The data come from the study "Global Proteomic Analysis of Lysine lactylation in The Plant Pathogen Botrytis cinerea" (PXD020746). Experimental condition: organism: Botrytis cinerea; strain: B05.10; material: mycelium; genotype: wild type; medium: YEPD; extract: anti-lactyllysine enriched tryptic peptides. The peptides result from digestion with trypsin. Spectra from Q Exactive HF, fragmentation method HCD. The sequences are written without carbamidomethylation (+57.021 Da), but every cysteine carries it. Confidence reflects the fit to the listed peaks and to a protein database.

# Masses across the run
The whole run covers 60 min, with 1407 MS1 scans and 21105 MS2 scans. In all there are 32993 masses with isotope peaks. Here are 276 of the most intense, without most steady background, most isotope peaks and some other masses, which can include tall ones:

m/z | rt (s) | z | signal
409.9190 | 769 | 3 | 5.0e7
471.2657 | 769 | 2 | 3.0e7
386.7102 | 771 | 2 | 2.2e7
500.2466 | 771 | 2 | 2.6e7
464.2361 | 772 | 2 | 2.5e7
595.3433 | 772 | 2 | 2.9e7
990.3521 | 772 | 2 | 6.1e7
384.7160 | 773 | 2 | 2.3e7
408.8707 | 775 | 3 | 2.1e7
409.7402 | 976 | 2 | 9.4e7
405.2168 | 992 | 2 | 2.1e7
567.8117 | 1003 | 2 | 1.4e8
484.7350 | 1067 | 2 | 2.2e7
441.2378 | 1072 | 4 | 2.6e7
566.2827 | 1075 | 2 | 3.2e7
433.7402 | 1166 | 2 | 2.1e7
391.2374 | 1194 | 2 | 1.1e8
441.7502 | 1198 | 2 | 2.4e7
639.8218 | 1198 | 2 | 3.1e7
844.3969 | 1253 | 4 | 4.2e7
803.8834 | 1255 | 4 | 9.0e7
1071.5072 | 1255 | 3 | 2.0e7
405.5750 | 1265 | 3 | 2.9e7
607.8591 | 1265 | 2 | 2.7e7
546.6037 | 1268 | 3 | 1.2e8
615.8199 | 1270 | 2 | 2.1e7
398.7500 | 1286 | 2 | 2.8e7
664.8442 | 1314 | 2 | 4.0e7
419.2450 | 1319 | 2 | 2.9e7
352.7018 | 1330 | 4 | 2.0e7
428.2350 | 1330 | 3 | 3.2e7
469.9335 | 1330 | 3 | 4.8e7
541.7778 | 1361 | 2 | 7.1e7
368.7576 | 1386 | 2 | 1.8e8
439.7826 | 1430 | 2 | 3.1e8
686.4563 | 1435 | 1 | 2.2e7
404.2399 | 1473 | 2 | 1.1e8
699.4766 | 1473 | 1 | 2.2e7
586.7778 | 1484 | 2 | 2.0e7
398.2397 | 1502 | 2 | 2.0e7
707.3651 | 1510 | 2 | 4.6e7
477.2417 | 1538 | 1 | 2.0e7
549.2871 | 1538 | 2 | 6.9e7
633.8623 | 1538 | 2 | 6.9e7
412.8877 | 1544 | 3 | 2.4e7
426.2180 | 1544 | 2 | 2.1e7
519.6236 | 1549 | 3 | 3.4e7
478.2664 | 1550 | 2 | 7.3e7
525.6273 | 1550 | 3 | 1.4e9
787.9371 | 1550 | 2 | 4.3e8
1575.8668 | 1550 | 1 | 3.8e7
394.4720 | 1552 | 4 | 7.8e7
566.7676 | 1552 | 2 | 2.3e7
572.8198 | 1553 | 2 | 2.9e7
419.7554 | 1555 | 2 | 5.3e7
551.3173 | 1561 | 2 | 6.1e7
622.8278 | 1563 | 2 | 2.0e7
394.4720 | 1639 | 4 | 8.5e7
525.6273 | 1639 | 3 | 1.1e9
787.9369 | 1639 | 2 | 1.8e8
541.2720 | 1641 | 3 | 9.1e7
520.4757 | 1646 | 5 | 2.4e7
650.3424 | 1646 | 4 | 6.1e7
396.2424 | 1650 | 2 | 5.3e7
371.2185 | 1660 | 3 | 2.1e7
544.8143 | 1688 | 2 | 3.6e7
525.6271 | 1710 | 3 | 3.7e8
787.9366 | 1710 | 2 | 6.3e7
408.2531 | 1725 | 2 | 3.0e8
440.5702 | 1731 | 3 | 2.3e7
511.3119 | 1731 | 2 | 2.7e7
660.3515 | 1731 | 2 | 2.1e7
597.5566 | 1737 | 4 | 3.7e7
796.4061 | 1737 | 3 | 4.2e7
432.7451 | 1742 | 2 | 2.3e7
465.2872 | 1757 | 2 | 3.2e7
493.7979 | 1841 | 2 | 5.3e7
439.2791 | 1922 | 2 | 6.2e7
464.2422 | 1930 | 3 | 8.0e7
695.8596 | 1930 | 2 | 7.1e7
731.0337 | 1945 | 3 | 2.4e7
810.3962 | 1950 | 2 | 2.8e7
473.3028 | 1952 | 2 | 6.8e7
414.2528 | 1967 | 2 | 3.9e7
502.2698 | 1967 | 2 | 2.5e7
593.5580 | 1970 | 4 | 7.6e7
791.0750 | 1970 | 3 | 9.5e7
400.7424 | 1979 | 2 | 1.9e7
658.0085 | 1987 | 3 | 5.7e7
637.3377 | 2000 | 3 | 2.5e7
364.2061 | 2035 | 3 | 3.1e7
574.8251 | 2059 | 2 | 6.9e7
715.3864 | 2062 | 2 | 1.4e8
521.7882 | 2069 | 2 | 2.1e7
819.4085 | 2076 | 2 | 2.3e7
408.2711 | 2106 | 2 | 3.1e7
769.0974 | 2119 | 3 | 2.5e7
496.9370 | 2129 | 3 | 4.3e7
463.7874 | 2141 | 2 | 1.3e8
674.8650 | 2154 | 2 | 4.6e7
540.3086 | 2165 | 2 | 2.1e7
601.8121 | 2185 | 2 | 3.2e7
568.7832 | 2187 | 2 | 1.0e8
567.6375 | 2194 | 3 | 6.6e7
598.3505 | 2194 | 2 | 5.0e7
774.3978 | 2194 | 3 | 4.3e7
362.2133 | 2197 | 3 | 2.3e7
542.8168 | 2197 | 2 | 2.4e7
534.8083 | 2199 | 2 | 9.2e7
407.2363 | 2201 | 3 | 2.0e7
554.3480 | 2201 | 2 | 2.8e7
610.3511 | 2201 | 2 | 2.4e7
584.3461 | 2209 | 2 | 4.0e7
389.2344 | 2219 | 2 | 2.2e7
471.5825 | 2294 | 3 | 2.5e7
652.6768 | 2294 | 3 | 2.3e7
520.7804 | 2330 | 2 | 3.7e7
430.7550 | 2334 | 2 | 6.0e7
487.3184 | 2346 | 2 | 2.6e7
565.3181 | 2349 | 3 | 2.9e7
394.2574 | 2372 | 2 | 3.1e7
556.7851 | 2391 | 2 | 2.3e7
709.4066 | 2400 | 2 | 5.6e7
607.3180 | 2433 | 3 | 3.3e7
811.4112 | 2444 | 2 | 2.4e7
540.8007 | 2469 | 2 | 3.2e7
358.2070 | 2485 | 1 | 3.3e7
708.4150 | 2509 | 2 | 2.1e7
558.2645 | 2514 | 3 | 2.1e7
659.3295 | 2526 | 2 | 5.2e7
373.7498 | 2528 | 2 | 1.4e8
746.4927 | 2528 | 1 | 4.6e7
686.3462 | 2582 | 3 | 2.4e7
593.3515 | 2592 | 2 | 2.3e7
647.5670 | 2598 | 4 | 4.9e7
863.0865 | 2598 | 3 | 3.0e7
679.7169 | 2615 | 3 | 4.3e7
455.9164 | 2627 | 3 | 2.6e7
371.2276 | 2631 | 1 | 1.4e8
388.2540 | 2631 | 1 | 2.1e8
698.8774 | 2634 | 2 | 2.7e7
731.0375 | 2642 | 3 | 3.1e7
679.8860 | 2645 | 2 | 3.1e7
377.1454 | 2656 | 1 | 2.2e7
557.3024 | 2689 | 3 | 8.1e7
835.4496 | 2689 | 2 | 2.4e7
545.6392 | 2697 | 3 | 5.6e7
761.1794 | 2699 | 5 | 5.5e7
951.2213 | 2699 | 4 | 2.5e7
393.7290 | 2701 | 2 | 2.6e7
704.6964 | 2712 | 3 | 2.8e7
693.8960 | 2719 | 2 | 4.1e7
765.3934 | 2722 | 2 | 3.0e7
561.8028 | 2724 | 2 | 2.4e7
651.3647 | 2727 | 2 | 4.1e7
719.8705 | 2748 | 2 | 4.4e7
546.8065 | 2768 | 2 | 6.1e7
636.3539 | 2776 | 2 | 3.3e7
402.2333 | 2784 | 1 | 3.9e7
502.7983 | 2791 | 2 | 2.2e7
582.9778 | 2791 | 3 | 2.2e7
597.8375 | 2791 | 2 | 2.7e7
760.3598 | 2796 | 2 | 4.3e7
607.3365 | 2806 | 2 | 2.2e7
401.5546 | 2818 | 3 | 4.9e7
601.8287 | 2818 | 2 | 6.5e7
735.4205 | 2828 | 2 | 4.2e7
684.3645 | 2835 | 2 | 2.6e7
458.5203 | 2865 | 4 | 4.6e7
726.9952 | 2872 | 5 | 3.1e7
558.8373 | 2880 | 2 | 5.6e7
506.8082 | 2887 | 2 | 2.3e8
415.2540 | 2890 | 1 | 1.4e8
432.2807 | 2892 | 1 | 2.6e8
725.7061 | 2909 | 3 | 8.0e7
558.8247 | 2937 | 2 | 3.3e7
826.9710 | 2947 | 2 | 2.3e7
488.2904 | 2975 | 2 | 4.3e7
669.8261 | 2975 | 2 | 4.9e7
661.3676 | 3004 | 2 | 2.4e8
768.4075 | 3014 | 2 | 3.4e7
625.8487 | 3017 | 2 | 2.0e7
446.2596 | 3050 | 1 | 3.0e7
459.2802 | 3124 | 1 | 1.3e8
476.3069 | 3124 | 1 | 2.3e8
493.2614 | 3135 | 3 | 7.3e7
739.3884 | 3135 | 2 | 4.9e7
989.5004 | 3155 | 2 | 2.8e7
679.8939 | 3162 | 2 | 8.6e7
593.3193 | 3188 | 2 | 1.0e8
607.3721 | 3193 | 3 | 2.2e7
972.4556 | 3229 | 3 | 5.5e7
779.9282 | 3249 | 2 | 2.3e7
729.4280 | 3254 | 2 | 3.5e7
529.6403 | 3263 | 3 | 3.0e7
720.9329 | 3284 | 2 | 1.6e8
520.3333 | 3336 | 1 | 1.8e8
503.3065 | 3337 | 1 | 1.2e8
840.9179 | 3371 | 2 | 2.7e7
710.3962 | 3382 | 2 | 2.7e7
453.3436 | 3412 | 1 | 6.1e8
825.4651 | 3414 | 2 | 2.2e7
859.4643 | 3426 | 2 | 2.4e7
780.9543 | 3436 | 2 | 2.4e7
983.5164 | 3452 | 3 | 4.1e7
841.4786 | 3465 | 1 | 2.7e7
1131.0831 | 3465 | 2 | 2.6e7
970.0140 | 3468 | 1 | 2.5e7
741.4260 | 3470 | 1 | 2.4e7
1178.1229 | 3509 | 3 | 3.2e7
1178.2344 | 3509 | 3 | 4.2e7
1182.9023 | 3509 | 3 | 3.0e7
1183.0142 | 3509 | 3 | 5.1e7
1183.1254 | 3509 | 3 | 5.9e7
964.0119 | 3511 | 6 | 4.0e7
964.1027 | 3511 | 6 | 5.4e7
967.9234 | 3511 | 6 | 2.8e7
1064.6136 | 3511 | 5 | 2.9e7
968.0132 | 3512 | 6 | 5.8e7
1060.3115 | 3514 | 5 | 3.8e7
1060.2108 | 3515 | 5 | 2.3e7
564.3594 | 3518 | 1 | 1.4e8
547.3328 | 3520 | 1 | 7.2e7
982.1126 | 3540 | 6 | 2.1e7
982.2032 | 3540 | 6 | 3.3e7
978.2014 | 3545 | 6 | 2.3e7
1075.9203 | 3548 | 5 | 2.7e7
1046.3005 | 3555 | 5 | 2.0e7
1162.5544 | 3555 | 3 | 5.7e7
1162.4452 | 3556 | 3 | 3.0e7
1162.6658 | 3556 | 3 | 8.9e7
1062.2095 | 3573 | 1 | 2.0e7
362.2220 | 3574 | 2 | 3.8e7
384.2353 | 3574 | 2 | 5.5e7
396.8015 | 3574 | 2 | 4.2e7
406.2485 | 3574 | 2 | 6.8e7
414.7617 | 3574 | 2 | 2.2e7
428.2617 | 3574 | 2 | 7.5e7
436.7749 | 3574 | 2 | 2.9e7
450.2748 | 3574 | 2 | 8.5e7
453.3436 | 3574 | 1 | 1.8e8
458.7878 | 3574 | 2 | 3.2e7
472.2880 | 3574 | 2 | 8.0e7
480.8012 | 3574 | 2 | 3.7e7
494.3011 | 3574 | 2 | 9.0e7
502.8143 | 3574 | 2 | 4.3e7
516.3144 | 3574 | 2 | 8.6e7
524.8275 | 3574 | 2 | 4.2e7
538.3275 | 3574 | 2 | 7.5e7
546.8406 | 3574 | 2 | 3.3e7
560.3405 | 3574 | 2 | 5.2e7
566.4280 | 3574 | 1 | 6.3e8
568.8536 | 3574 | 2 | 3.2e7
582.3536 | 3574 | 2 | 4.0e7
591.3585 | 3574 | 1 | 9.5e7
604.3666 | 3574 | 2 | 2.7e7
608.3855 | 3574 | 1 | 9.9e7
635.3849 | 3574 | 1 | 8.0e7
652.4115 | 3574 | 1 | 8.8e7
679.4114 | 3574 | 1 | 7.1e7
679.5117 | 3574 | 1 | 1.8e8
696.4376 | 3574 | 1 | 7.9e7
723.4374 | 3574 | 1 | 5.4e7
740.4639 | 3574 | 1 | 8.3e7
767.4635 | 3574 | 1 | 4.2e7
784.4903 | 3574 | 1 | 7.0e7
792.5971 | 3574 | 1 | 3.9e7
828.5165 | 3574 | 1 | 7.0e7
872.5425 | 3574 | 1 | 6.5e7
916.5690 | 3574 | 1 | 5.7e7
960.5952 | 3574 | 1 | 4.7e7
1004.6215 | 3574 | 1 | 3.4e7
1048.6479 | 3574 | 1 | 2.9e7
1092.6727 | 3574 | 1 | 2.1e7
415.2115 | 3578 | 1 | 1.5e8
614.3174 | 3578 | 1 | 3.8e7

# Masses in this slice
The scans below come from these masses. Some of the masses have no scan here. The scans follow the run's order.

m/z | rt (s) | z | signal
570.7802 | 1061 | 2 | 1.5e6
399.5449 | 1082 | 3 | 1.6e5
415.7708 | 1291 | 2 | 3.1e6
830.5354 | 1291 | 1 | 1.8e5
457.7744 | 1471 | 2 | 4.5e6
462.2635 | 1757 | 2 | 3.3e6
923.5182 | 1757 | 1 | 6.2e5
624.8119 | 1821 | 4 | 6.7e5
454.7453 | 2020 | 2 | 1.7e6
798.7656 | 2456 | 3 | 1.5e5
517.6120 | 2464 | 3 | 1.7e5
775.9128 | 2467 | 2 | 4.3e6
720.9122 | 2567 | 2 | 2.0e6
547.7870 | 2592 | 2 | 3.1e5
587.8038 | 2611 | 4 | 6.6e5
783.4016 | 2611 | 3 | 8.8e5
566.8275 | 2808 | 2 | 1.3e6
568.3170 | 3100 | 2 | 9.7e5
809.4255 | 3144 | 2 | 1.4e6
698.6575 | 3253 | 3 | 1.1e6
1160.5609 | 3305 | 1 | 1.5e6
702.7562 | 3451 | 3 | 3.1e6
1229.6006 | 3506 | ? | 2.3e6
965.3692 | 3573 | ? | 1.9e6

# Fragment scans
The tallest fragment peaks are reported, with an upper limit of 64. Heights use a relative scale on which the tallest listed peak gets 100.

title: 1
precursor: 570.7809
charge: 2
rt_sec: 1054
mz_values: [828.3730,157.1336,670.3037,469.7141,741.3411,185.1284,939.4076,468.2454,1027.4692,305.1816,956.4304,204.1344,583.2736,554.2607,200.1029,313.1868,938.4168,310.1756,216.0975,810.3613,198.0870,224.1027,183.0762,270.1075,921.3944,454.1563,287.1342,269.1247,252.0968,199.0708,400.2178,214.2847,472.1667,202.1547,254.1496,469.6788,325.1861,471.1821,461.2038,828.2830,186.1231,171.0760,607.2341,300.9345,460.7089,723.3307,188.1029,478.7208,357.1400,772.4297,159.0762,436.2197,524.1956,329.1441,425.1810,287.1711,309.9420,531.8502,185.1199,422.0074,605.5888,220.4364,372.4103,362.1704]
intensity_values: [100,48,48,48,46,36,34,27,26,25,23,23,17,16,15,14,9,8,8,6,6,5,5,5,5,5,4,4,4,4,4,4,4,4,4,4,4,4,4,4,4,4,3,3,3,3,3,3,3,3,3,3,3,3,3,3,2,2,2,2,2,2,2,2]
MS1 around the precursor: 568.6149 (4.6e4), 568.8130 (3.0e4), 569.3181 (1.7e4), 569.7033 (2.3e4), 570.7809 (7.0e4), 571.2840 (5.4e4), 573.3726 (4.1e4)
Labelled peaks: 157.1336 (a2); 159.0762 (int. SA); 185.1284 (b2); 186.1231 (y2-H2O); 188.1029 (int. QS-CO); 198.0870 (int. QS-H2O); 200.1029 (int. AQ); 204.1344 (y2); 216.0975 (int. QS); 269.1247 (int. AQS-H2O); 287.1342 (int. AQS); 287.1711 (y3-H2O); 305.1816 (y3); 313.1868 (b3); 362.1704 (y7-H2O^2+); 400.2178 (b4); 468.2454 (y4); 469.7141 (y9-H2O^2+); 478.7208 (y9^2+); 583.2736 (y5); 670.3037 (y6); 723.3307 (y7-H2O); 741.3411 (y7); 810.3613 (y8-H2O); 828.3730 (y8); 938.4168 (y9-H2O); 939.4076 (y9-NH3); 956.4304 (y9); 1027.4692 (y10)
Possible sequences: {"LAQSASDYTGK": "99%"}

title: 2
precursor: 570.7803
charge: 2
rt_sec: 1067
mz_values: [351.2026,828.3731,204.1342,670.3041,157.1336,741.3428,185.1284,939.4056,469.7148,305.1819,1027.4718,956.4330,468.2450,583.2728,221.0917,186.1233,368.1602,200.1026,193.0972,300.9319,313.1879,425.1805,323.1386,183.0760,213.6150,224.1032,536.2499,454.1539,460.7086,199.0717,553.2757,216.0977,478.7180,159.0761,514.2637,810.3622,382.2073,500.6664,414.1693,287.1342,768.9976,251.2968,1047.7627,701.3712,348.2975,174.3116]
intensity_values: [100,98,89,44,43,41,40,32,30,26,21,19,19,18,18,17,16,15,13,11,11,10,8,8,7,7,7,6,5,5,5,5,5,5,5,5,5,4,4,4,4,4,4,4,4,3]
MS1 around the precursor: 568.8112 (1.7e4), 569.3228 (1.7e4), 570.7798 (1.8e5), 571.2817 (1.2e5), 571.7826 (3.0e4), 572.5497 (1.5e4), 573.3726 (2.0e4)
Same precursor as scan 1 and at about the same time. The peaks in common include scan 1's y4, y5, y6, y7, y8, y9, y9^2+ and y10.
Labelled peaks: 157.1336 (a2); 159.0761 (int. SA); 185.1284 (b2); 186.1233 (y2-H2O); 200.1026 (int. AQ); 204.1342 (y2); 216.0977 (int. QS); 287.1342 (int. AQS); 305.1819 (y3); 313.1879 (b3); 382.2073 (b4-H2O); 468.2450 (y4); 469.7148 (y9-H2O^2+); 478.7180 (y9^2+); 583.2728 (y5); 670.3041 (y6); 741.3428 (y7); 810.3622 (y8-H2O); 828.3731 (y8); 939.4056 (y9-NH3); 956.4330 (y9); 1027.4718 (y10)
Possible sequences: {"LAQSASDYTGK": "99%"}

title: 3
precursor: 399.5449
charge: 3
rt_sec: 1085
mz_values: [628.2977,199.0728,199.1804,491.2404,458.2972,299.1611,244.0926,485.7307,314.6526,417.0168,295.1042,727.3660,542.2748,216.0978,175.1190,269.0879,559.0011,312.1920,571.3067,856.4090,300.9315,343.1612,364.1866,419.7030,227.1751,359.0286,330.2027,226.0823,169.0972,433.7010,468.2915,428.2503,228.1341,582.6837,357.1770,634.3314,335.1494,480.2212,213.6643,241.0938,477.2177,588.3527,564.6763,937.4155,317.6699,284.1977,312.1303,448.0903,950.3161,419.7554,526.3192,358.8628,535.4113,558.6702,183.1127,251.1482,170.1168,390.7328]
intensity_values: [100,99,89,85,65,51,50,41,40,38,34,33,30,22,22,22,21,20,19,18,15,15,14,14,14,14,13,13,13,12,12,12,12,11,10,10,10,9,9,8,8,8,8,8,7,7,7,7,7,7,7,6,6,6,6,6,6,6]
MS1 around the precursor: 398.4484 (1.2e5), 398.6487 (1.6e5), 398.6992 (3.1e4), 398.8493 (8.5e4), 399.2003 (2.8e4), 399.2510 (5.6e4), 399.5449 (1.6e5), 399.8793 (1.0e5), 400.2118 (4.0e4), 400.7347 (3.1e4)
Labelled peaks: 175.1190 (y1); 199.1804 (a2); 216.0978 (int. NE-CO); 226.0823 (int. NE-H2O); 227.1751 (b2); 228.1341 (int. IN); 244.0926 (int. NE); 314.6526 (y5^2+); 335.1494 (y2); 343.1612 (int. NEV); 357.1770 (int. INE); 364.1866 (y6^2+); 419.7030 (y7-H2O^2+); 477.2177 (y8-NH3^2+); 480.2212 (int. NEVH); 485.7307 (y8^2+); 491.2404 (y4); 542.2748 (y9^2+); 628.2977 (y5); 727.3660 (y6); 856.4090 (y7)
Possible sequences: {"IINEVHGVCR": "99%"}

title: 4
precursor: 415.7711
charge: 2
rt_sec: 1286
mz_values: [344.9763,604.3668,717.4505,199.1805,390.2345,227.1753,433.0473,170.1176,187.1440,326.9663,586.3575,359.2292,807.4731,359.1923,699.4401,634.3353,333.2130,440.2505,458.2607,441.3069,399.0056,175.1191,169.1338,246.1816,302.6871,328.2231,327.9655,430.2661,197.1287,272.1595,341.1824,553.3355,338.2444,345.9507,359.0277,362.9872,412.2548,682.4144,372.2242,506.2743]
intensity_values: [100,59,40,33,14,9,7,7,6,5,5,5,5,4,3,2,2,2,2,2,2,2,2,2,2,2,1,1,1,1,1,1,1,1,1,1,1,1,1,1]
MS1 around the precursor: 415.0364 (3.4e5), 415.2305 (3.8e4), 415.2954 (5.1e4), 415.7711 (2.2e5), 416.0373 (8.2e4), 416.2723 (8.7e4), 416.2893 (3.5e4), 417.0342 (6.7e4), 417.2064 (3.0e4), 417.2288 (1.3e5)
Labelled peaks: 199.1805 (a2); 227.1753 (b2); 246.1816 (y2); 272.1595 (int. K[hydroxyisobutyryl]G); 302.6871 (y5^2+); 328.2231 (int. LK[hydroxyisobutyryl]); 333.2130 (y3); 341.1824 (int. K[hydroxyisobutyryl]GS-H2O); 359.1923 (int. K[hydroxyisobutyryl]GS); 359.2292 (y6^2+); 372.2242 (y4-H2O); 390.2345 (y4); 441.3069 (b3); 458.2607 (int. K[hydroxyisobutyryl]GSV); 586.3575 (y5-H2O); 604.3668 (y5); 699.4401 (y6-H2O); 717.4505 (y6)
Possible sequences: {"ILK[hydroxyisobutyryl]GSVK": "90%"}

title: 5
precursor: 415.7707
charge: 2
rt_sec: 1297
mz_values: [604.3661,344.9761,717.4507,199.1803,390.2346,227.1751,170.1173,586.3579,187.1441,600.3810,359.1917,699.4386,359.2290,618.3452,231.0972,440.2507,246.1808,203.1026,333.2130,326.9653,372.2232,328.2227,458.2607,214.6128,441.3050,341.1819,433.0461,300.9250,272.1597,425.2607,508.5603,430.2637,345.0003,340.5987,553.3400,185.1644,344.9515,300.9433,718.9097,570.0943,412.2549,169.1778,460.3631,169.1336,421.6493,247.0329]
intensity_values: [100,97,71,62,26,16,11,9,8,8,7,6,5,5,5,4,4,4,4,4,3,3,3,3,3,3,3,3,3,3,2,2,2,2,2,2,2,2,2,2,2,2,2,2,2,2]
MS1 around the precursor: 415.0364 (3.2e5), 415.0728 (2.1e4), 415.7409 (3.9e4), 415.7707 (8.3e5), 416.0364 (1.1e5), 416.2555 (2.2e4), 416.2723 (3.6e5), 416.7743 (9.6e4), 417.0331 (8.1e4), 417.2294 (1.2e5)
The same precursor as scan 4 and at about the same time. The peaks in common include scan 4's b2, b3, y2, y3, y4, y5, y6 and y6^2+.
Labelled peaks: 199.1803 (a2); 227.1751 (b2); 246.1808 (y2); 272.1597 (int. K[hydroxyisobutyryl]G); 328.2227 (int. LK[hydroxyisobutyryl]); 333.2130 (y3); 341.1819 (int. K[hydroxyisobutyryl]GS-H2O); 359.1917 (int. K[hydroxyisobutyryl]GS); 359.2290 (y6^2+); 372.2232 (y4-H2O); 390.2346 (y4); 441.3050 (b3); 458.2607 (int. K[hydroxyisobutyryl]GSV); 586.3579 (y5-H2O); 604.3661 (y5); 699.4386 (y6-H2O); 717.4507 (y6)
Possible sequences: {"ILK[hydroxyisobutyryl]GSVK": "90%"}

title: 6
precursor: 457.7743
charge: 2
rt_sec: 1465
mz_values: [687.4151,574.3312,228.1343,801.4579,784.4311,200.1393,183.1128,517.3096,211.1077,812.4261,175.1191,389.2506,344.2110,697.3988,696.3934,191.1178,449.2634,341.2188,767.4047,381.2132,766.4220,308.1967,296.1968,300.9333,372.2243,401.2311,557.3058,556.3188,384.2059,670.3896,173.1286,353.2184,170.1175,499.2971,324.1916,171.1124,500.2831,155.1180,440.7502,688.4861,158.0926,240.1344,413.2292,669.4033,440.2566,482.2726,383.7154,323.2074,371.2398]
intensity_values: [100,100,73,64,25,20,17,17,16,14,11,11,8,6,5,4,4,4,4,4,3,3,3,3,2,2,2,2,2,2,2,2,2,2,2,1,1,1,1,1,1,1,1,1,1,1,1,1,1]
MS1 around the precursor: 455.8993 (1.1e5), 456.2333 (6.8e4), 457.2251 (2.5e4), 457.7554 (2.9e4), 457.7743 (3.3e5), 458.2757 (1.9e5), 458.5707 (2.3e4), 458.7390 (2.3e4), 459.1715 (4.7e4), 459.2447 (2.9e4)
Labelled peaks: 158.0926 (y1-NH3); 171.1124 (int. LG); 175.1191 (y1); 200.1393 (a2); 211.1077 (b2-NH3); 228.1343 (b2); 323.2074 (b3-H2O); 324.1916 (b3-NH3); 341.2188 (b3); 344.2110 (y5^2+); 371.2398 (y2-H2O); 372.2243 (y2-NH3); 381.2132 (b4-NH3); 389.2506 (y2); 401.2311 (y6^2+); 449.2634 (p-NH3^2+); 499.2971 (y3-H2O); 500.2831 (y3-NH3); 517.3096 (y3); 556.3188 (y4-H2O); 557.3058 (y4-NH3); 574.3312 (y4); 670.3896 (y5-NH3); 687.4151 (y5); 784.4311 (y6-NH3); 801.4579 (y6)
Possible sequences: {"INLGQK[hydroxyisobutyryl]R": "90%"}

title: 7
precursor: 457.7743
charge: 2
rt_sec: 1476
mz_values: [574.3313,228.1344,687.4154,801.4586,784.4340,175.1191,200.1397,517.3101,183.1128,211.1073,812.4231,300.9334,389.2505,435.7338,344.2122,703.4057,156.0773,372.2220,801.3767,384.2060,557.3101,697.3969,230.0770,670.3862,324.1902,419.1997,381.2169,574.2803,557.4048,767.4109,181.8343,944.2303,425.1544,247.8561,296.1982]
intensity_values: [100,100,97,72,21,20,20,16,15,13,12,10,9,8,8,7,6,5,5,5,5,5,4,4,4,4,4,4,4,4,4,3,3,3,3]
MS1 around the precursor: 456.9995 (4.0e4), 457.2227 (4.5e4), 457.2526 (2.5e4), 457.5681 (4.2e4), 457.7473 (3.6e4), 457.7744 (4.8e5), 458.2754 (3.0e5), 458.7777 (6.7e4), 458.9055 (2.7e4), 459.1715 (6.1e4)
The same precursor as scan 6 and at about the same time. Recurring here: scan 6's b2, y1, y2, y3, y4, y5, y5^2+ and y6.
Labelled peaks: 175.1191 (y1); 200.1397 (a2); 211.1073 (b2-NH3); 228.1344 (b2); 324.1902 (b3-NH3); 344.2122 (y5^2+); 372.2220 (y2-NH3); 381.2169 (b4-NH3); 389.2505 (y2); 517.3101 (y3); 557.3101 (y4-NH3); 574.3313 (y4); 670.3862 (y5-NH3); 687.4154 (y5); 784.4340 (y6-NH3); 801.4586 (y6)
Possible sequences: {"INLGQK[hydroxyisobutyryl]R": "90%"}

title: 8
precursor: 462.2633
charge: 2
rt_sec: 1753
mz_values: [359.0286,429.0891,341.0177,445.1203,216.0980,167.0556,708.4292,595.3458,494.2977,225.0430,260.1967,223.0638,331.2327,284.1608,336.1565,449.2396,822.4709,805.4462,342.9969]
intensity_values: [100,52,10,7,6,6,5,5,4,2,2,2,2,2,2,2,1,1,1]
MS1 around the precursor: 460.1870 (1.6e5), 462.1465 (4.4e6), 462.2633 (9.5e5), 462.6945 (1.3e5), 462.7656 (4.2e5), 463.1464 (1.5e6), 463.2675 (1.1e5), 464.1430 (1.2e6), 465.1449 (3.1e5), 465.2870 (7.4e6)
Labelled peaks: 216.0980 (b2); 260.1967 (y2); 331.2327 (y3); 494.2977 (y4); 595.3458 (y5); 708.4292 (y6); 805.4462 (y7-NH3); 822.4709 (y7)
Possible sequences: {"TNLTYALK": "90%"}

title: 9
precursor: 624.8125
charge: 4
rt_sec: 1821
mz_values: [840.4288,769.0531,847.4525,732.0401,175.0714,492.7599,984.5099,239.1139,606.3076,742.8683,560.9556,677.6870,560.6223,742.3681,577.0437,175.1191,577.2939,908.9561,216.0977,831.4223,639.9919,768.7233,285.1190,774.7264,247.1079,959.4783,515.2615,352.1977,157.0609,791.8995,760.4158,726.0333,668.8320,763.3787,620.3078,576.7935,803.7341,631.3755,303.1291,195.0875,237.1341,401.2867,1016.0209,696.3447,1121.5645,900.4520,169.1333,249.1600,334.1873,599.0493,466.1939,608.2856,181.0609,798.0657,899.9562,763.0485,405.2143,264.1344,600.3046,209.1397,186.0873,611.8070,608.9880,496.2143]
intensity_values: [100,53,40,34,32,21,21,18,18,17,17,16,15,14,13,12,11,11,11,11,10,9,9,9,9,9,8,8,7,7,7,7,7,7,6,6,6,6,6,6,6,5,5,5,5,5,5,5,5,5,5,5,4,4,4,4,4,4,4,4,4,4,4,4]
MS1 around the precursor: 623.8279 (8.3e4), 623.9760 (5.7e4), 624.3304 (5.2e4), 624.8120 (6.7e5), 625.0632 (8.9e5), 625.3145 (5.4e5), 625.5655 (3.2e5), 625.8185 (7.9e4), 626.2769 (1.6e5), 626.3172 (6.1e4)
Labelled peaks: 157.0609 (b2-H2O); 175.0714 (b2); 175.1191 (y1); 216.0977 (int. SQ); 239.1139 (int. TH); 285.1190 (b3-H2O); 303.1291 (b3); 334.1873 (int. HPV); 352.1977 (int. LTH); 401.2867 (y3); 405.2143 (int. QYL); 466.1939 (b4); 492.7599 (y8^2+); 515.2615 (int. YLTH); 560.6223 (y14^3+); 560.9556 (y14^3+ isotope); 606.3076 (y15^3+); 611.8070 (y10^2+); 620.3078 (p-H2O^4+); 631.3755 (y5); 639.9919 (y16^3+); 668.8320 (y11^2+); 677.6870 (y17^3+); 696.3447 (int. PVFNTH); 732.0401 (y18^3+); 742.3681 (y12^2+); 742.8683 (y12^2+ isotope); 760.4158 (y6); 774.7264 (y19^3+); 791.8995 (y13^2+); 803.7341 (y20^3+); 831.4223 (y14-H2O^2+); 840.4288 (y14^2+); 847.4525 (y7); 899.9562 (y15-H2O^2+); 900.4520 (y15-NH3^2+); 908.9561 (y15^2+); 959.4783 (y16^2+); 984.5099 (y8); 1016.0209 (y17^2+); 1121.5645 (y9)
Possible sequences: {"SSQYLTHPVFNTHHSETEILR": "99%"}

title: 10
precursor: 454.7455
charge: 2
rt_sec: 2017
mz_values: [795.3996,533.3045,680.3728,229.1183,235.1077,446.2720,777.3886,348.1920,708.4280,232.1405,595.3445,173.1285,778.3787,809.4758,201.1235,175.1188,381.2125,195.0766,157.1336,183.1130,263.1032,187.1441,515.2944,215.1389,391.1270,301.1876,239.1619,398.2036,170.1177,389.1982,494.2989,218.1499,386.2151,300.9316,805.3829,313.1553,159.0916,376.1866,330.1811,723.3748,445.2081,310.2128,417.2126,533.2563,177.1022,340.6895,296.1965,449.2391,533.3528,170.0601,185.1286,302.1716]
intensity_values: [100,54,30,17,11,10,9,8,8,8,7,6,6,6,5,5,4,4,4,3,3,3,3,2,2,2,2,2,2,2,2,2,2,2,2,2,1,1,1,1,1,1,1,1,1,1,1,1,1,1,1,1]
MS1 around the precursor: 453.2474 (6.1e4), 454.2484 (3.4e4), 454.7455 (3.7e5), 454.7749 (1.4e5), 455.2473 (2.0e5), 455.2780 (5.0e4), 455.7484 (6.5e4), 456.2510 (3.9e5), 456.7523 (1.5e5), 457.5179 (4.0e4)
Labelled peaks: 175.1188 (y1); 201.1235 (a2); 229.1183 (b2); 232.1405 (y2); 235.1077 (int. FS); 263.1032 (int. DF); 302.1716 (int. SK[hydroxyisobutyryl]); 340.6895 (y5^2+); 348.1920 (a3); 376.1866 (b3); 389.1982 (y6-H2O^2+); 398.2036 (y6^2+); 445.2081 (b4-H2O); 446.2720 (y3); 449.2391 (int. FSK[hydroxyisobutyryl]); 515.2944 (y4-H2O); 533.3045 (y4); 680.3728 (y5); 777.3886 (y6-H2O); 778.3787 (y6-NH3); 795.3996 (y6)
Possible sequences: {"LDFSK[hydroxyisobutyryl]GR": "90%"}

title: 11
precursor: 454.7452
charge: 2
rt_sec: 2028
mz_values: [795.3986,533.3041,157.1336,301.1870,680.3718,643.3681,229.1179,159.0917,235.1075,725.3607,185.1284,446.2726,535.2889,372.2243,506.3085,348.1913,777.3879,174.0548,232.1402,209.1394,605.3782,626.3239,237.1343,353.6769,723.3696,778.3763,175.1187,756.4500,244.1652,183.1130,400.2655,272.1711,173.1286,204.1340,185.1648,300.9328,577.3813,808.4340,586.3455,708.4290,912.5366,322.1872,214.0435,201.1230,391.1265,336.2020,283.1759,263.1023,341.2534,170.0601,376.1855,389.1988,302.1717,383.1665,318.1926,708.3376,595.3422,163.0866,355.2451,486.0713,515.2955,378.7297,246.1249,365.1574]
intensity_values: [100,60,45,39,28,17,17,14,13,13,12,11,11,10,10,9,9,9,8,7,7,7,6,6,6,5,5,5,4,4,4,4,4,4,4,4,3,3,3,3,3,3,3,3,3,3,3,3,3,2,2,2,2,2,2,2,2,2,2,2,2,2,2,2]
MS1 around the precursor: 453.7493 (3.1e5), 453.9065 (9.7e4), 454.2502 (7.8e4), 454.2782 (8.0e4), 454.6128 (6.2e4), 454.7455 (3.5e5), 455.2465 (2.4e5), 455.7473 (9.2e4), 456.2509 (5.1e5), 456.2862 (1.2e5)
The same precursor as scan 10 and at about the same time. Shared peaks include scan 10's b2, b3, y1, y2, y3, y4, y5 and y6.
Labelled peaks: 175.1187 (y1); 201.1230 (a2); 229.1179 (b2); 232.1402 (y2); 235.1075 (int. FS); 263.1023 (int. DF); 302.1717 (int. SK[hydroxyisobutyryl]); 348.1913 (a3); 376.1855 (b3); 389.1988 (y6-H2O^2+); 446.2726 (y3); 515.2955 (y4-H2O); 533.3041 (y4); 680.3718 (y5); 777.3879 (y6-H2O); 778.3763 (y6-NH3); 795.3986 (y6)
Possible sequences: {"LDFSK[hydroxyisobutyryl]GR": "90%"}

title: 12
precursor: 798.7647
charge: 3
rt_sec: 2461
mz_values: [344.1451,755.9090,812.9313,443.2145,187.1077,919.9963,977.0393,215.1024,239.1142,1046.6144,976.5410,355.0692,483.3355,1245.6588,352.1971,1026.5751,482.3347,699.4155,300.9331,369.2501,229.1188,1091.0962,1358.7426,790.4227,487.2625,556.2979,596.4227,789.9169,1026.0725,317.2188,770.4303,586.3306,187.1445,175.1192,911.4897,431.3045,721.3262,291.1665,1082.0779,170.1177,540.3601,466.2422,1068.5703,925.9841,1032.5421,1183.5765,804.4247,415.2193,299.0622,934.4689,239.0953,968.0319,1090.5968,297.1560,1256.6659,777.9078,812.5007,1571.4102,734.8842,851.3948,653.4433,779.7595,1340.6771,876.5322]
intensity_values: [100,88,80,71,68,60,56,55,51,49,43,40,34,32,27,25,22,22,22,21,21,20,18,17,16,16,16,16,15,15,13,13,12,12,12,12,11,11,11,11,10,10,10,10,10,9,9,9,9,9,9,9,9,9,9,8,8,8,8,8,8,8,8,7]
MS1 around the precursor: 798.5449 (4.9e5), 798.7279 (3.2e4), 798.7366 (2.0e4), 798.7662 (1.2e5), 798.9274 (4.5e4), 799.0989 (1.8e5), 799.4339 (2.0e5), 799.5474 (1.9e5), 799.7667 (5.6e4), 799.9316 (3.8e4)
Labelled peaks: 175.1192 (y1); 187.1077 (a2); 215.1024 (b2); 229.1188 (int. VE); 239.1142 (int. TH); 344.1451 (b3); 415.2193 (a4); 443.2145 (b4); 487.2625 (y5); 556.2979 (b5); 586.3306 (y6); 699.4155 (y7); 755.9090 (y14^2+); 770.4303 (b6); 804.4247 (y15-NH3^2+); 812.5007 (y8); 812.9313 (y15^2+); 911.4897 (y16-NH3^2+); 919.9963 (y16^2+); 968.0319 (y17-NH3^2+); 976.5410 (y17^2+); 977.0393 (y17^2+ isotope); 1026.0725 (y18^2+); 1026.5751 (y18^2+ isotope); 1046.6144 (y10); 1082.0779 (b19^2+); 1090.5968 (y19^2+); 1091.0962 (y19^2+ isotope)
Possible sequences: {"DVEVLK[hydroxyisobutyryl]NPETHPHIIVGTPGR": "90%"}

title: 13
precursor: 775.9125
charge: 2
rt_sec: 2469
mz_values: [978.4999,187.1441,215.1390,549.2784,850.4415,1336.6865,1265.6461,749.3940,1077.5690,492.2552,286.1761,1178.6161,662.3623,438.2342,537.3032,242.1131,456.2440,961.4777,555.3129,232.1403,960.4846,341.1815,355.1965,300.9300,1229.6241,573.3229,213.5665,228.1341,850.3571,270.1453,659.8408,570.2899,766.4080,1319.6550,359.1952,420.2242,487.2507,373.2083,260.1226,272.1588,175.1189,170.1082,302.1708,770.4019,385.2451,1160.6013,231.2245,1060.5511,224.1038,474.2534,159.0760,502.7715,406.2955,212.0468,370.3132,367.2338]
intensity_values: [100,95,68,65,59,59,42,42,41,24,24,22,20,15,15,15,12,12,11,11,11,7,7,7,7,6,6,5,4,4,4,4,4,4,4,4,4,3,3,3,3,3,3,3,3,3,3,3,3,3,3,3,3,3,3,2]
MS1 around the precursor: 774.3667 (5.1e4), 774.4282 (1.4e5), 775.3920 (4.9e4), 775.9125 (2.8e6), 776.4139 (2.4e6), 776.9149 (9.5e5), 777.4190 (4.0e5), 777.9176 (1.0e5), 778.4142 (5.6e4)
Labelled peaks: 159.0760 (int. AS); 175.1189 (y1); 187.1441 (a2); 215.1390 (b2); 228.1341 (int. VQ); 232.1403 (y2); 242.1131 (int. AST-H2O); 260.1226 (int. AST); 272.1588 (int. IAS); 286.1761 (b3); 302.1708 (int. TSL); 355.1965 (b4-H2O); 359.1952 (int. ASTV); 373.2083 (b4); 456.2440 (b5-H2O); 474.2534 (b5); 492.2552 (y4); 549.2784 (y5); 555.3129 (b6-H2O); 573.3229 (b6); 659.8408 (y13-H2O^2+); 662.3623 (y6); 749.3940 (y7); 850.4415 (y8); 960.4846 (y9-H2O); 961.4777 (y9-NH3); 978.4999 (y9); 1060.5511 (y10-NH3); 1077.5690 (y10); 1160.6013 (y11-H2O); 1178.6161 (y11); 1265.6461 (y12); 1319.6550 (y13-NH3); 1336.6865 (y13)
Possible sequences: {"TIASTVQTSLGPYGR": "99%"}

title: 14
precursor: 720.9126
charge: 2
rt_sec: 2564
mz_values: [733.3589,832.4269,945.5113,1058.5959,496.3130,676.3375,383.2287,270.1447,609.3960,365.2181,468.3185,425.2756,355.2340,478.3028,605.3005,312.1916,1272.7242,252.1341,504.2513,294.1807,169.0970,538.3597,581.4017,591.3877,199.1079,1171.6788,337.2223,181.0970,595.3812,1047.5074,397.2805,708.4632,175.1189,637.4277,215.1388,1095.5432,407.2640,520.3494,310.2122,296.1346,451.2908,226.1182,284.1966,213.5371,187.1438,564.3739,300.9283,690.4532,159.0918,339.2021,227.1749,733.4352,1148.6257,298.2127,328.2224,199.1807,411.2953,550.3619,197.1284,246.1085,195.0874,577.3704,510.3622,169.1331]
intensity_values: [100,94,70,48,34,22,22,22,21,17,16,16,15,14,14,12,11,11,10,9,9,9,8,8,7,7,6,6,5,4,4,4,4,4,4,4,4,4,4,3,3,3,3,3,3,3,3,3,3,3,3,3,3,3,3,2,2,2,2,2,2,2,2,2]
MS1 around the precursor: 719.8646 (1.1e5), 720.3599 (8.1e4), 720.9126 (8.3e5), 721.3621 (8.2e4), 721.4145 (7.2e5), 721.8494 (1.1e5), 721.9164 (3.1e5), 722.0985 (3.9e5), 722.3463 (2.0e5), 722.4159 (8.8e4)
Labelled peaks: 169.0970 (b2); 175.1189 (y1); 181.0970 (int. PT-H2O); 187.1438 (int. TI-CO); 197.1284 (int. TI-H2O); 199.1079 (int. PT); 199.1807 (int. IL-CO); 215.1388 (int. TI); 227.1749 (int. IL); 252.1341 (b3-H2O); 270.1447 (b3); 294.1807 (int. PTI-H2O); 310.2122 (int. TIL-H2O); 312.1916 (int. PTI); 328.2224 (int. TIL); 355.2340 (a4); 365.2181 (b4-H2O); 383.2287 (b4); 425.2756 (int. PTIL); 468.3185 (a5); 478.3028 (b5-H2O); 496.3130 (b5); 504.2513 (y5); 538.3597 (int. PTILI); 581.4017 (a6); 591.3877 (b6-H2O); 605.3005 (y6); 609.3960 (b6); 637.4277 (int. PTILIV); 676.3375 (y7); 690.4532 (b7-H2O); 708.4632 (b7); 733.3589 (y8); 832.4269 (y9); 945.5113 (y10); 1058.5959 (y11); 1171.6788 (y12); 1272.7242 (y13)
Possible sequences: {"APTILIVGATGNTGR": "99%"}

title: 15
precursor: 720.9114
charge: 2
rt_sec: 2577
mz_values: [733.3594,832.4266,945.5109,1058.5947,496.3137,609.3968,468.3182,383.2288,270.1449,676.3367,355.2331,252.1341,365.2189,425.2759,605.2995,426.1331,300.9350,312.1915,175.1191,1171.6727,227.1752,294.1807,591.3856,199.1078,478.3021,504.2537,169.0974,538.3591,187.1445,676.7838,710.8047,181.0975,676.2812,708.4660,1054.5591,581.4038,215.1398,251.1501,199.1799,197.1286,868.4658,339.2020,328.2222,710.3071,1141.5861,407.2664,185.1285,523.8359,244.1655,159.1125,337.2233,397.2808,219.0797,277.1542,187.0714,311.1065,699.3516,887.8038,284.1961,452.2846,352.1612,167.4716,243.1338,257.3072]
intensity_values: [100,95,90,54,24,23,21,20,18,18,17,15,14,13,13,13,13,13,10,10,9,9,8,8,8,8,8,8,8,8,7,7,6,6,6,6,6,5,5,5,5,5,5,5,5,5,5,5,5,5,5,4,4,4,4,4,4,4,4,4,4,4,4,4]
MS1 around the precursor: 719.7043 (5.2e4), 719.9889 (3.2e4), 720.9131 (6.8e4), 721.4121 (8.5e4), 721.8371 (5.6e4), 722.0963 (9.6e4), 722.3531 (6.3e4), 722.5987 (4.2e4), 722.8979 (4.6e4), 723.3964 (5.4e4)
The same precursor as scan 14 and at about the same time. The peaks in common include scan 14's y5, y6, y7, y8, y9, y10, y11 and y12.
Labelled peaks: 169.0974 (b2); 175.1191 (y1); 181.0975 (int. PT-H2O); 187.1445 (int. TI-CO); 197.1286 (int. TI-H2O); 199.1078 (int. PT); 199.1799 (int. IL-CO); 215.1398 (int. TI); 227.1752 (int. IL); 252.1341 (b3-H2O); 270.1449 (b3); 294.1807 (int. PTI-H2O); 312.1915 (int. PTI); 328.2222 (int. TIL); 355.2331 (a4); 365.2189 (b4-H2O); 383.2288 (b4); 425.2759 (int. PTIL); 468.3182 (a5); 478.3021 (b5-H2O); 496.3137 (b5); 504.2537 (y5); 538.3591 (int. PTILI); 581.4038 (a6); 591.3856 (b6-H2O); 605.2995 (y6); 609.3968 (b6); 676.3367 (y7); 708.4660 (b7); 733.3594 (y8); 832.4266 (y9); 945.5109 (y10); 1058.5947 (y11); 1171.6727 (y12)
Possible sequences: {"APTILIVGATGNTGR": "99%"}

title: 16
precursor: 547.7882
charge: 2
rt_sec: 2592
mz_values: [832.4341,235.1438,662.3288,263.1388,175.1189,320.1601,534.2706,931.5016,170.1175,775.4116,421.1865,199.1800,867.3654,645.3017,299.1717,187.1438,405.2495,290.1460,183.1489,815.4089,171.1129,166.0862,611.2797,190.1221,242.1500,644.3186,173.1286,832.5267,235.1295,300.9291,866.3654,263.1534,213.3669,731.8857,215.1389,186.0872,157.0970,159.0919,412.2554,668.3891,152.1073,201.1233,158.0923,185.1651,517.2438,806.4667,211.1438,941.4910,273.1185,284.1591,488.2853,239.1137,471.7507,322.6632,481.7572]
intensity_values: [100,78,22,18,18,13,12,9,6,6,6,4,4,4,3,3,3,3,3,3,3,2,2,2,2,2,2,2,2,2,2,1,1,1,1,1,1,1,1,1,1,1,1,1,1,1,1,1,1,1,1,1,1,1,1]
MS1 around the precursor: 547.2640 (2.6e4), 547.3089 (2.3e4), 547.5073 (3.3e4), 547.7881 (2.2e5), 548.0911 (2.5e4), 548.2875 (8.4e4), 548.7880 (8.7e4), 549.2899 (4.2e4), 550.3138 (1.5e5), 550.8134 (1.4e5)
Labelled peaks: 157.0970 (int. VG); 158.0923 (y1-NH3); 171.1129 (int. GL); 175.1189 (y1); 235.1438 (a2); 242.1500 (int. LQ); 263.1388 (b2); 273.1185 (y2-NH3); 290.1460 (y2); 299.1717 (int. GLQ); 320.1601 (b3); 322.6632 (y5-H2O^2+); 412.2554 (int. GLQL); 421.1865 (y3); 517.2438 (y4-NH3); 534.2706 (y4); 644.3186 (y5-H2O); 645.3017 (y5-NH3); 662.3288 (y5); 775.4116 (y6); 815.4089 (y7-NH3); 832.4341 (y7); 931.5016 (y8)
Possible sequences: {"YVGLQLMDR": "99%"}

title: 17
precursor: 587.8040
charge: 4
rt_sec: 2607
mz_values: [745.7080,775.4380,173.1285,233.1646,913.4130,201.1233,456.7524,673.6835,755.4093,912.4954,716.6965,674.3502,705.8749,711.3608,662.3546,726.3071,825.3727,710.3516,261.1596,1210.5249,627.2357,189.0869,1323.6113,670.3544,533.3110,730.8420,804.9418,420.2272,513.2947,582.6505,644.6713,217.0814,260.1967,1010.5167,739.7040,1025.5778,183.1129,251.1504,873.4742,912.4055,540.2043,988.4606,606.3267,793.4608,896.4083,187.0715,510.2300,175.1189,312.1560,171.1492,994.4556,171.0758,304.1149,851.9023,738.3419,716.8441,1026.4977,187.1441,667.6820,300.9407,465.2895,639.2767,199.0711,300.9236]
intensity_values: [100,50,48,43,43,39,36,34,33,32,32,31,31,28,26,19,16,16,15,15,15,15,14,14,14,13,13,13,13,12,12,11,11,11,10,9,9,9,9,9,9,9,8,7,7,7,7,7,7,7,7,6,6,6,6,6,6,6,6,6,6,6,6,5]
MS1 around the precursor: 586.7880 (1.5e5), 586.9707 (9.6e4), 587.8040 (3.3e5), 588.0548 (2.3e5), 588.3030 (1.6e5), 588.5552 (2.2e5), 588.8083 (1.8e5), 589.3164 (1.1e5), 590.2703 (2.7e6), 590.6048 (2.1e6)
Labelled peaks: 173.1285 (a2); 183.1129 (b2-H2O); 187.0715 (int. GE); 189.0869 (int. SE-CO); 199.0711 (int. SE-H2O); 201.1233 (b2); 217.0814 (int. SE); 251.1504 (int. LH); 260.1967 (y2); 304.1149 (int. SES); 312.1560 (b3-H2O); 420.2272 (y3); 456.7524 (y7^2+); 513.2947 (y8^2+); 533.3110 (y4); 582.6505 (y16^3+); 606.3267 (y10^2+); 644.6713 (y18^3+); 662.3546 (y5); 670.3544 (y12^2+); 673.6835 (y19^3+); 705.8749 (y13^2+); 716.6965 (y20^3+); 745.7080 (y21^3+); 755.4093 (y14^2+); 775.4380 (y6); 804.9418 (y15^2+); 873.4742 (y16^2+); 912.4954 (y7); 1025.5778 (y8); 1323.6113 (b14)
Possible sequences: {"ISESGEHVVAGAGELHLEICLK": "99%"}

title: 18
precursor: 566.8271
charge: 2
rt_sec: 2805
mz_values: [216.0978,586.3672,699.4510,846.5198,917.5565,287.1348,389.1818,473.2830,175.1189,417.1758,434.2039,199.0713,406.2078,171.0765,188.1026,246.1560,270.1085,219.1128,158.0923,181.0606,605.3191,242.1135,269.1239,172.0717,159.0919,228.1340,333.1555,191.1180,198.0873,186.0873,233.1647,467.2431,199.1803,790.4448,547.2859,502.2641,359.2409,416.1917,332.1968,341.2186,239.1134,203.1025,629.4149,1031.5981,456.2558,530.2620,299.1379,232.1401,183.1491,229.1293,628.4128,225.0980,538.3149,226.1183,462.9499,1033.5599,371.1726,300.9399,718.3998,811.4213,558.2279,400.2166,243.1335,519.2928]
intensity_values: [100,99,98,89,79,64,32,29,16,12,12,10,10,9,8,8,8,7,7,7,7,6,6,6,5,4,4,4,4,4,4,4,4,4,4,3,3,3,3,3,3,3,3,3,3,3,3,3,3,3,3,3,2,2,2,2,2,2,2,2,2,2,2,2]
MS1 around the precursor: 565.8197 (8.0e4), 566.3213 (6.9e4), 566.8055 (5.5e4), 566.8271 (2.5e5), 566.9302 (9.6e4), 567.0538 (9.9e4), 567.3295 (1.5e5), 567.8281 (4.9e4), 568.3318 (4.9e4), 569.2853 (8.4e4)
Labelled peaks: 158.0923 (y1-NH3); 175.1189 (y1); 186.0873 (int. NA); 188.1026 (a2); 191.1180 (int. AF-CO); 198.0873 (b2-H2O); 199.0713 (b2-NH3); 216.0978 (b2); 219.1128 (int. AF); 228.1340 (int. IN); 229.1293 (y2-NH3); 246.1560 (y2); 269.1239 (b3-H2O); 270.1085 (b3-NH3); 287.1348 (b3); 332.1968 (int. AFI); 333.1555 (int. NAF); 341.2186 (int. IIN); 359.2409 (y3); 406.2078 (a4); 416.1917 (b4-H2O); 417.1758 (b4-NH3); 434.2039 (b4); 456.2558 (y4-NH3); 473.2830 (y4); 519.2928 (a5); 530.2620 (b5-NH3); 547.2859 (b5); 586.3672 (y5); 699.4510 (y6); 846.5198 (y7); 917.5565 (y8); 1031.5981 (y9)
Possible sequences: {"TNAFIINIAR": "99%"}

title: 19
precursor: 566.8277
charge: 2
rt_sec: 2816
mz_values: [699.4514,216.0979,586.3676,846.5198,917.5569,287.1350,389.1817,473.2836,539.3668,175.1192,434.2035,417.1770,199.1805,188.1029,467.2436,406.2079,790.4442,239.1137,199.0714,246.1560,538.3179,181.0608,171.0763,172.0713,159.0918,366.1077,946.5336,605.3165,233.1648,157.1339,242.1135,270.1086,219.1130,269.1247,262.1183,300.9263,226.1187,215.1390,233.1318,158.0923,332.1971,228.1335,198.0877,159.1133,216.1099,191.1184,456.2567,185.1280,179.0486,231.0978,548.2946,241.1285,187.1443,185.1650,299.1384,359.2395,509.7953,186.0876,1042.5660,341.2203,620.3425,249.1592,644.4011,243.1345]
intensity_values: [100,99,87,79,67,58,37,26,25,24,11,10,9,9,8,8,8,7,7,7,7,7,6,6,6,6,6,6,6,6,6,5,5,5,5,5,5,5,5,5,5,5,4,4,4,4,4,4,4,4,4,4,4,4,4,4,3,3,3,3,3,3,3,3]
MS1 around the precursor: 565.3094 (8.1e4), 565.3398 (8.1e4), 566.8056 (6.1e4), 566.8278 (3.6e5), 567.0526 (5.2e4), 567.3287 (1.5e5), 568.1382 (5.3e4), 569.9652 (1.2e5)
Same precursor as scan 18 and at about the same time. The peaks in common include scan 18's y1, y2, y3, y4, y5, y6, y7 and y8.
Labelled peaks: 157.1339 (int. IA-CO); 158.0923 (y1-NH3); 175.1192 (y1); 185.1280 (int. IA); 186.0876 (int. NA); 188.1029 (a2); 191.1184 (int. AF-CO); 198.0877 (b2-H2O); 199.0714 (b2-NH3); 216.0979 (b2); 219.1130 (int. AF); 228.1335 (int. IN); 246.1560 (y2); 269.1247 (b3-H2O); 270.1086 (b3-NH3); 287.1350 (b3); 332.1971 (int. AFI); 341.2203 (int. IIN); 359.2395 (y3); 406.2079 (a4); 417.1770 (b4-NH3); 434.2035 (b4); 456.2567 (y4-NH3); 473.2836 (y4); 586.3676 (y5); 699.4514 (y6); 846.5198 (y7); 917.5569 (y8)
Possible sequences: {"TNAFIINIAR": "99%"}

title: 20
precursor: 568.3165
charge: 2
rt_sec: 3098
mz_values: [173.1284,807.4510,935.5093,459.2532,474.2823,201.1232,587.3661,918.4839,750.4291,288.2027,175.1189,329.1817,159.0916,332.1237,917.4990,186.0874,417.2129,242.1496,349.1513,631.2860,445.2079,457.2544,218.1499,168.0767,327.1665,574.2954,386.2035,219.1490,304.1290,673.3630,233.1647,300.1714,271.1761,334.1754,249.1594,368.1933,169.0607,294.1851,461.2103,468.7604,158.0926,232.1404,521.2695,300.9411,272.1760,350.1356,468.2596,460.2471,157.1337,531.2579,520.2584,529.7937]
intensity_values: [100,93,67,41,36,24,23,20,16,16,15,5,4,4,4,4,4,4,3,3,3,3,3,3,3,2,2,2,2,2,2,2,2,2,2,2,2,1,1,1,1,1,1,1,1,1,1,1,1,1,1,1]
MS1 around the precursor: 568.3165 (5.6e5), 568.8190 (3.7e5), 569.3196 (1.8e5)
Labelled peaks: 158.0926 (y1-NH3); 159.0916 (imm. W); 173.1284 (a2); 175.1189 (y1); 186.0874 (int. QG); 201.1232 (b2); 242.1496 (int. LQ); 271.1761 (y2-NH3); 272.1760 (int. LW-CO); 288.2027 (y2); 294.1851 (y4^2+); 300.1714 (int. LW); 329.1817 (b3); 334.1754 (int. GYL); 349.1513 (int. QGY); 368.1933 (b4-H2O); 386.2035 (b4); 457.2544 (y3-NH3); 468.2596 (y7^2+); 468.7604 (y7^2+ isotope); 474.2823 (y3); 520.2584 (int. GYLW); 531.2579 (b5-H2O); 587.3661 (y4); 750.4291 (y5); 807.4510 (y6); 918.4839 (y7-NH3); 935.5093 (y7)
Possible sequences: {"SLQGYLWLR": "99%"}

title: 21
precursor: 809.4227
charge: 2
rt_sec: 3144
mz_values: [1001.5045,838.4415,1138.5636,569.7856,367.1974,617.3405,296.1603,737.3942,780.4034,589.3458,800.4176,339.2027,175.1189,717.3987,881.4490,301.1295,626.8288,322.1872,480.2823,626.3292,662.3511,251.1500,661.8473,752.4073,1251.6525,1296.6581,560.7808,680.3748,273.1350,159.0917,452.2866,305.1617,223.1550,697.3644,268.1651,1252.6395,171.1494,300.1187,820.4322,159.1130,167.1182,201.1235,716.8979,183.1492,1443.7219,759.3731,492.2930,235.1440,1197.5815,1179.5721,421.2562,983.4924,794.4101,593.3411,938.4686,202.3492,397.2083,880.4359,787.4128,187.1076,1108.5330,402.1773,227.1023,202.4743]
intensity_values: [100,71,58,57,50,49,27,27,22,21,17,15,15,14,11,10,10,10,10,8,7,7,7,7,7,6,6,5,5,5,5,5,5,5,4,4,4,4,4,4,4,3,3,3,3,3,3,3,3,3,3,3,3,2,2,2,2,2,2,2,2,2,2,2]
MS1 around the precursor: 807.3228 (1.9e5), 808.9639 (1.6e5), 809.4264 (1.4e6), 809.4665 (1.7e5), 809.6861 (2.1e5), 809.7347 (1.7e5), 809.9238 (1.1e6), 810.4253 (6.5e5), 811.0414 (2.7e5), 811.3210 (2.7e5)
Labelled peaks: 175.1189 (y1); 223.1550 (int. LH-CO); 251.1500 (int. LH); 268.1651 (a3); 273.1350 (int. HY-CO); 296.1603 (b3); 301.1295 (int. HY); 305.1617 (y2-NH3); 322.1872 (y2); 339.2027 (a4); 367.1974 (b4); 402.1773 (int. HYT); 421.2562 (y3); 452.2866 (a5); 480.2823 (b5); 492.2930 (y4); 560.7808 (y10-H2O^2+); 569.7856 (y10^2+); 589.3458 (a6); 593.3411 (y5); 617.3405 (b6); 626.3292 (y11^2+); 626.8288 (y11^2+ isotope); 661.8473 (y12^2+); 662.3511 (y12^2+ isotope); 680.3748 (y6); 697.3644 (y13^2+); 737.3942 (y7); 752.4073 (a7); 780.4034 (b7); 800.4176 (p-H2O^2+); 820.4322 (y8-H2O); 838.4415 (y8); 881.4490 (b8); 938.4686 (b9); 983.4924 (y9-H2O); 1001.5045 (y9); 1108.5330 (b11-H2O); 1138.5636 (y10); 1179.5721 (b12-H2O); 1197.5815 (b12); 1251.6525 (y11); 1296.6581 (b13); 1443.7219 (b14)
Possible sequences: {"[Gln->pyro-Glu]-QLAALHYTGSTAVFR": "99%"}

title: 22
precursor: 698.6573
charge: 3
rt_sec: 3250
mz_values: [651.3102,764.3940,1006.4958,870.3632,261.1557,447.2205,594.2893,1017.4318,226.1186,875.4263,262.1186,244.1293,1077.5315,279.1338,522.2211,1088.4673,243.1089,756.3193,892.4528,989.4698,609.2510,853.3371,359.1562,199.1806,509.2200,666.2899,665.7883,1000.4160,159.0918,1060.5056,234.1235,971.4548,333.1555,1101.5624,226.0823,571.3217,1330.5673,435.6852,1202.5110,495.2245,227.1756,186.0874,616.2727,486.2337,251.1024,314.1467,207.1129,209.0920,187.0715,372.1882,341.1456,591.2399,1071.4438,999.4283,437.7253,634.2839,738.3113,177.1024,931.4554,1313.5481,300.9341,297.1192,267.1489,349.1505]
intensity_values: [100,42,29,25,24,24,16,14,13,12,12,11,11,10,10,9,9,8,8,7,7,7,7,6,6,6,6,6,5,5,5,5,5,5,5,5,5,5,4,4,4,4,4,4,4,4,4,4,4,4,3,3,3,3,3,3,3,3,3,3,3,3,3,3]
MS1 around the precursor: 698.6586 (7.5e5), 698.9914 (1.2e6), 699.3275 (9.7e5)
Labelled peaks: 186.0874 (int. AN); 187.0715 (int. GE); 226.1186 (b2-H2O); 234.1235 (int. FN-CO); 243.1089 (int. NQ); 244.1293 (b2); 251.1024 (int. YS); 261.1557 (y2); 262.1186 (int. FN); 314.1467 (int. ANQ); 333.1555 (int. NFA); 341.1456 (b3-H2O); 349.1505 (int. SFN); 359.1562 (b3); 372.1882 (y3-H2O); 435.6852 (b7^2+); 437.7253 (y8-H2O^2+); 447.2205 (y4); 509.2200 (b8^2+); 522.2211 (b4); 591.2399 (b5-H2O); 594.2893 (y5); 609.2510 (b5); 634.2839 (y6-NH3); 651.3102 (y6); 665.7883 (b11^2+); 666.2899 (b11^2+ isotope); 738.3113 (b6-H2O); 756.3193 (b6); 764.3940 (y7); 853.3371 (b7-NH3); 870.3632 (b7); 875.4263 (y8-NH3); 892.4528 (y8); 989.4698 (y9-NH3); 999.4283 (b8-H2O); 1006.4958 (y9); 1017.4318 (b8); 1060.5056 (y10-NH3); 1071.4438 (b9-NH3); 1077.5315 (y10); 1088.4673 (b9); 1202.5110 (b10); 1313.5481 (b11-NH3); 1330.5673 (b11)
Possible sequences: {"DKDYSFNFANQLGFGENK": "98%"}

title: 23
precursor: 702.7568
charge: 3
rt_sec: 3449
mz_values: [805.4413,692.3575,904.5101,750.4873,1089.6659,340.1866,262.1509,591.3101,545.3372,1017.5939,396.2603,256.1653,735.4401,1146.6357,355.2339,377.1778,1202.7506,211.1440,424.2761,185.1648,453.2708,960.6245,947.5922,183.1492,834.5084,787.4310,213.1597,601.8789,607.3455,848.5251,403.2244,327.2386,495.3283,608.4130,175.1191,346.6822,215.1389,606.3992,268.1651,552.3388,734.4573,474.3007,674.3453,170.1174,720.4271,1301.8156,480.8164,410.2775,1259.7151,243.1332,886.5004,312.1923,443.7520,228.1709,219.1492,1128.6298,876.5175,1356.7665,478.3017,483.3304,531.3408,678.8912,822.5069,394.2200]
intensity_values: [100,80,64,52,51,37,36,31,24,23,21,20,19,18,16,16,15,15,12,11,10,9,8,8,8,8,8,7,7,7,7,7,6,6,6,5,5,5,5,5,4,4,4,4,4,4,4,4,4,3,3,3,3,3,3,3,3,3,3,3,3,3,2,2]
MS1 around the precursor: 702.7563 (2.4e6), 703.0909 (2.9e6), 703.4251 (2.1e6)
Labelled peaks: 175.1191 (y1); 183.1492 (int. IP-CO); 185.1648 (int. LV-CO); 211.1440 (int. IP); 213.1597 (int. LV); 215.1389 (int. LT); 228.1709 (a3); 243.1332 (int. LE); 256.1653 (b3); 262.1509 (y2); 268.1651 (int. PGI); 327.2386 (a4); 340.1866 (int. PLE); 346.6822 (y5^2+); 355.2339 (b4); 377.1778 (y3); 394.2200 (y6-H2O^2+); 396.2603 (int. KPGI); 403.2244 (y6^2+); 424.2761 (b9^2+); 443.7520 (y7-H2O^2+); 453.2708 (int. IPLE); 478.3017 (int. PGIPL); 480.8164 (b10^2+); 483.3304 (b5); 545.3372 (b11^2+); 552.3388 (int. PLEIV); 591.3101 (y4); 601.8789 (b12^2+); 607.3455 (int. PGIPLE); 674.3453 (y5-H2O); 678.8912 (y11^2+); 692.3575 (y5); 750.4873 (b8); 787.4310 (y6-H2O); 805.4413 (y6); 876.5175 (y15^2+); 886.5004 (y7-H2O); 904.5101 (y7); 960.6245 (b10); 1017.5939 (y8); 1089.6659 (b11); 1128.6298 (y9-H2O); 1146.6357 (y9); 1202.7506 (b12); 1259.7151 (y10); 1301.8156 (b13); 1356.7665 (y11)
Possible sequences: {"AALVKPGIPLEIVLTK[hydroxyisobutyryl]DSR": "90%"}

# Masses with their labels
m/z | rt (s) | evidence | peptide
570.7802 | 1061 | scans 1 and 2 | LAQSASDYTGK
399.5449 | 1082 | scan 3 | IINEVHGVCR
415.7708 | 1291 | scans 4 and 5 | ILK[hydroxyisobutyryl]GSVK
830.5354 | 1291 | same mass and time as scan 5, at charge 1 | ILK[hydroxyisobutyryl]GSVK
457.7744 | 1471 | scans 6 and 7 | INLGQK[hydroxyisobutyryl]R
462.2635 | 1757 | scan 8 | TNLTYALK
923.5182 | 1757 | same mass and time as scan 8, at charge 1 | TNLTYALK
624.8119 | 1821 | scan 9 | SSQYLTHPVFNTHHSETEILR
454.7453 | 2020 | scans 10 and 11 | LDFSK[hydroxyisobutyryl]GR
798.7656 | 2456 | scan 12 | DVEVLK[hydroxyisobutyryl]NPETHPHIIVGTPGR
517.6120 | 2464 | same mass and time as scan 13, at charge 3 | TIASTVQTSLGPYGR
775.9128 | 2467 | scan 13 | TIASTVQTSLGPYGR
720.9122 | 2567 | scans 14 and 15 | APTILIVGATGNTGR
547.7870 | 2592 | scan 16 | YVGLQLMDR
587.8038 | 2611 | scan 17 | ISESGEHVVAGAGELHLEICLK
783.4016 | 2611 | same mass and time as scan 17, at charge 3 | ISESGEHVVAGAGELHLEICLK
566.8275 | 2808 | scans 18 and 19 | TNAFIINIAR
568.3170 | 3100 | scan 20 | SLQGYLWLR
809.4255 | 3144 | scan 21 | [Gln->pyro-Glu]-QLAALHYTGSTAVFR
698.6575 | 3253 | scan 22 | DKDYSFNFANQLGFGENK
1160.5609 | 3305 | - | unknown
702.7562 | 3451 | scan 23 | AALVKPGIPLEIVLTK[hydroxyisobutyryl]DSR
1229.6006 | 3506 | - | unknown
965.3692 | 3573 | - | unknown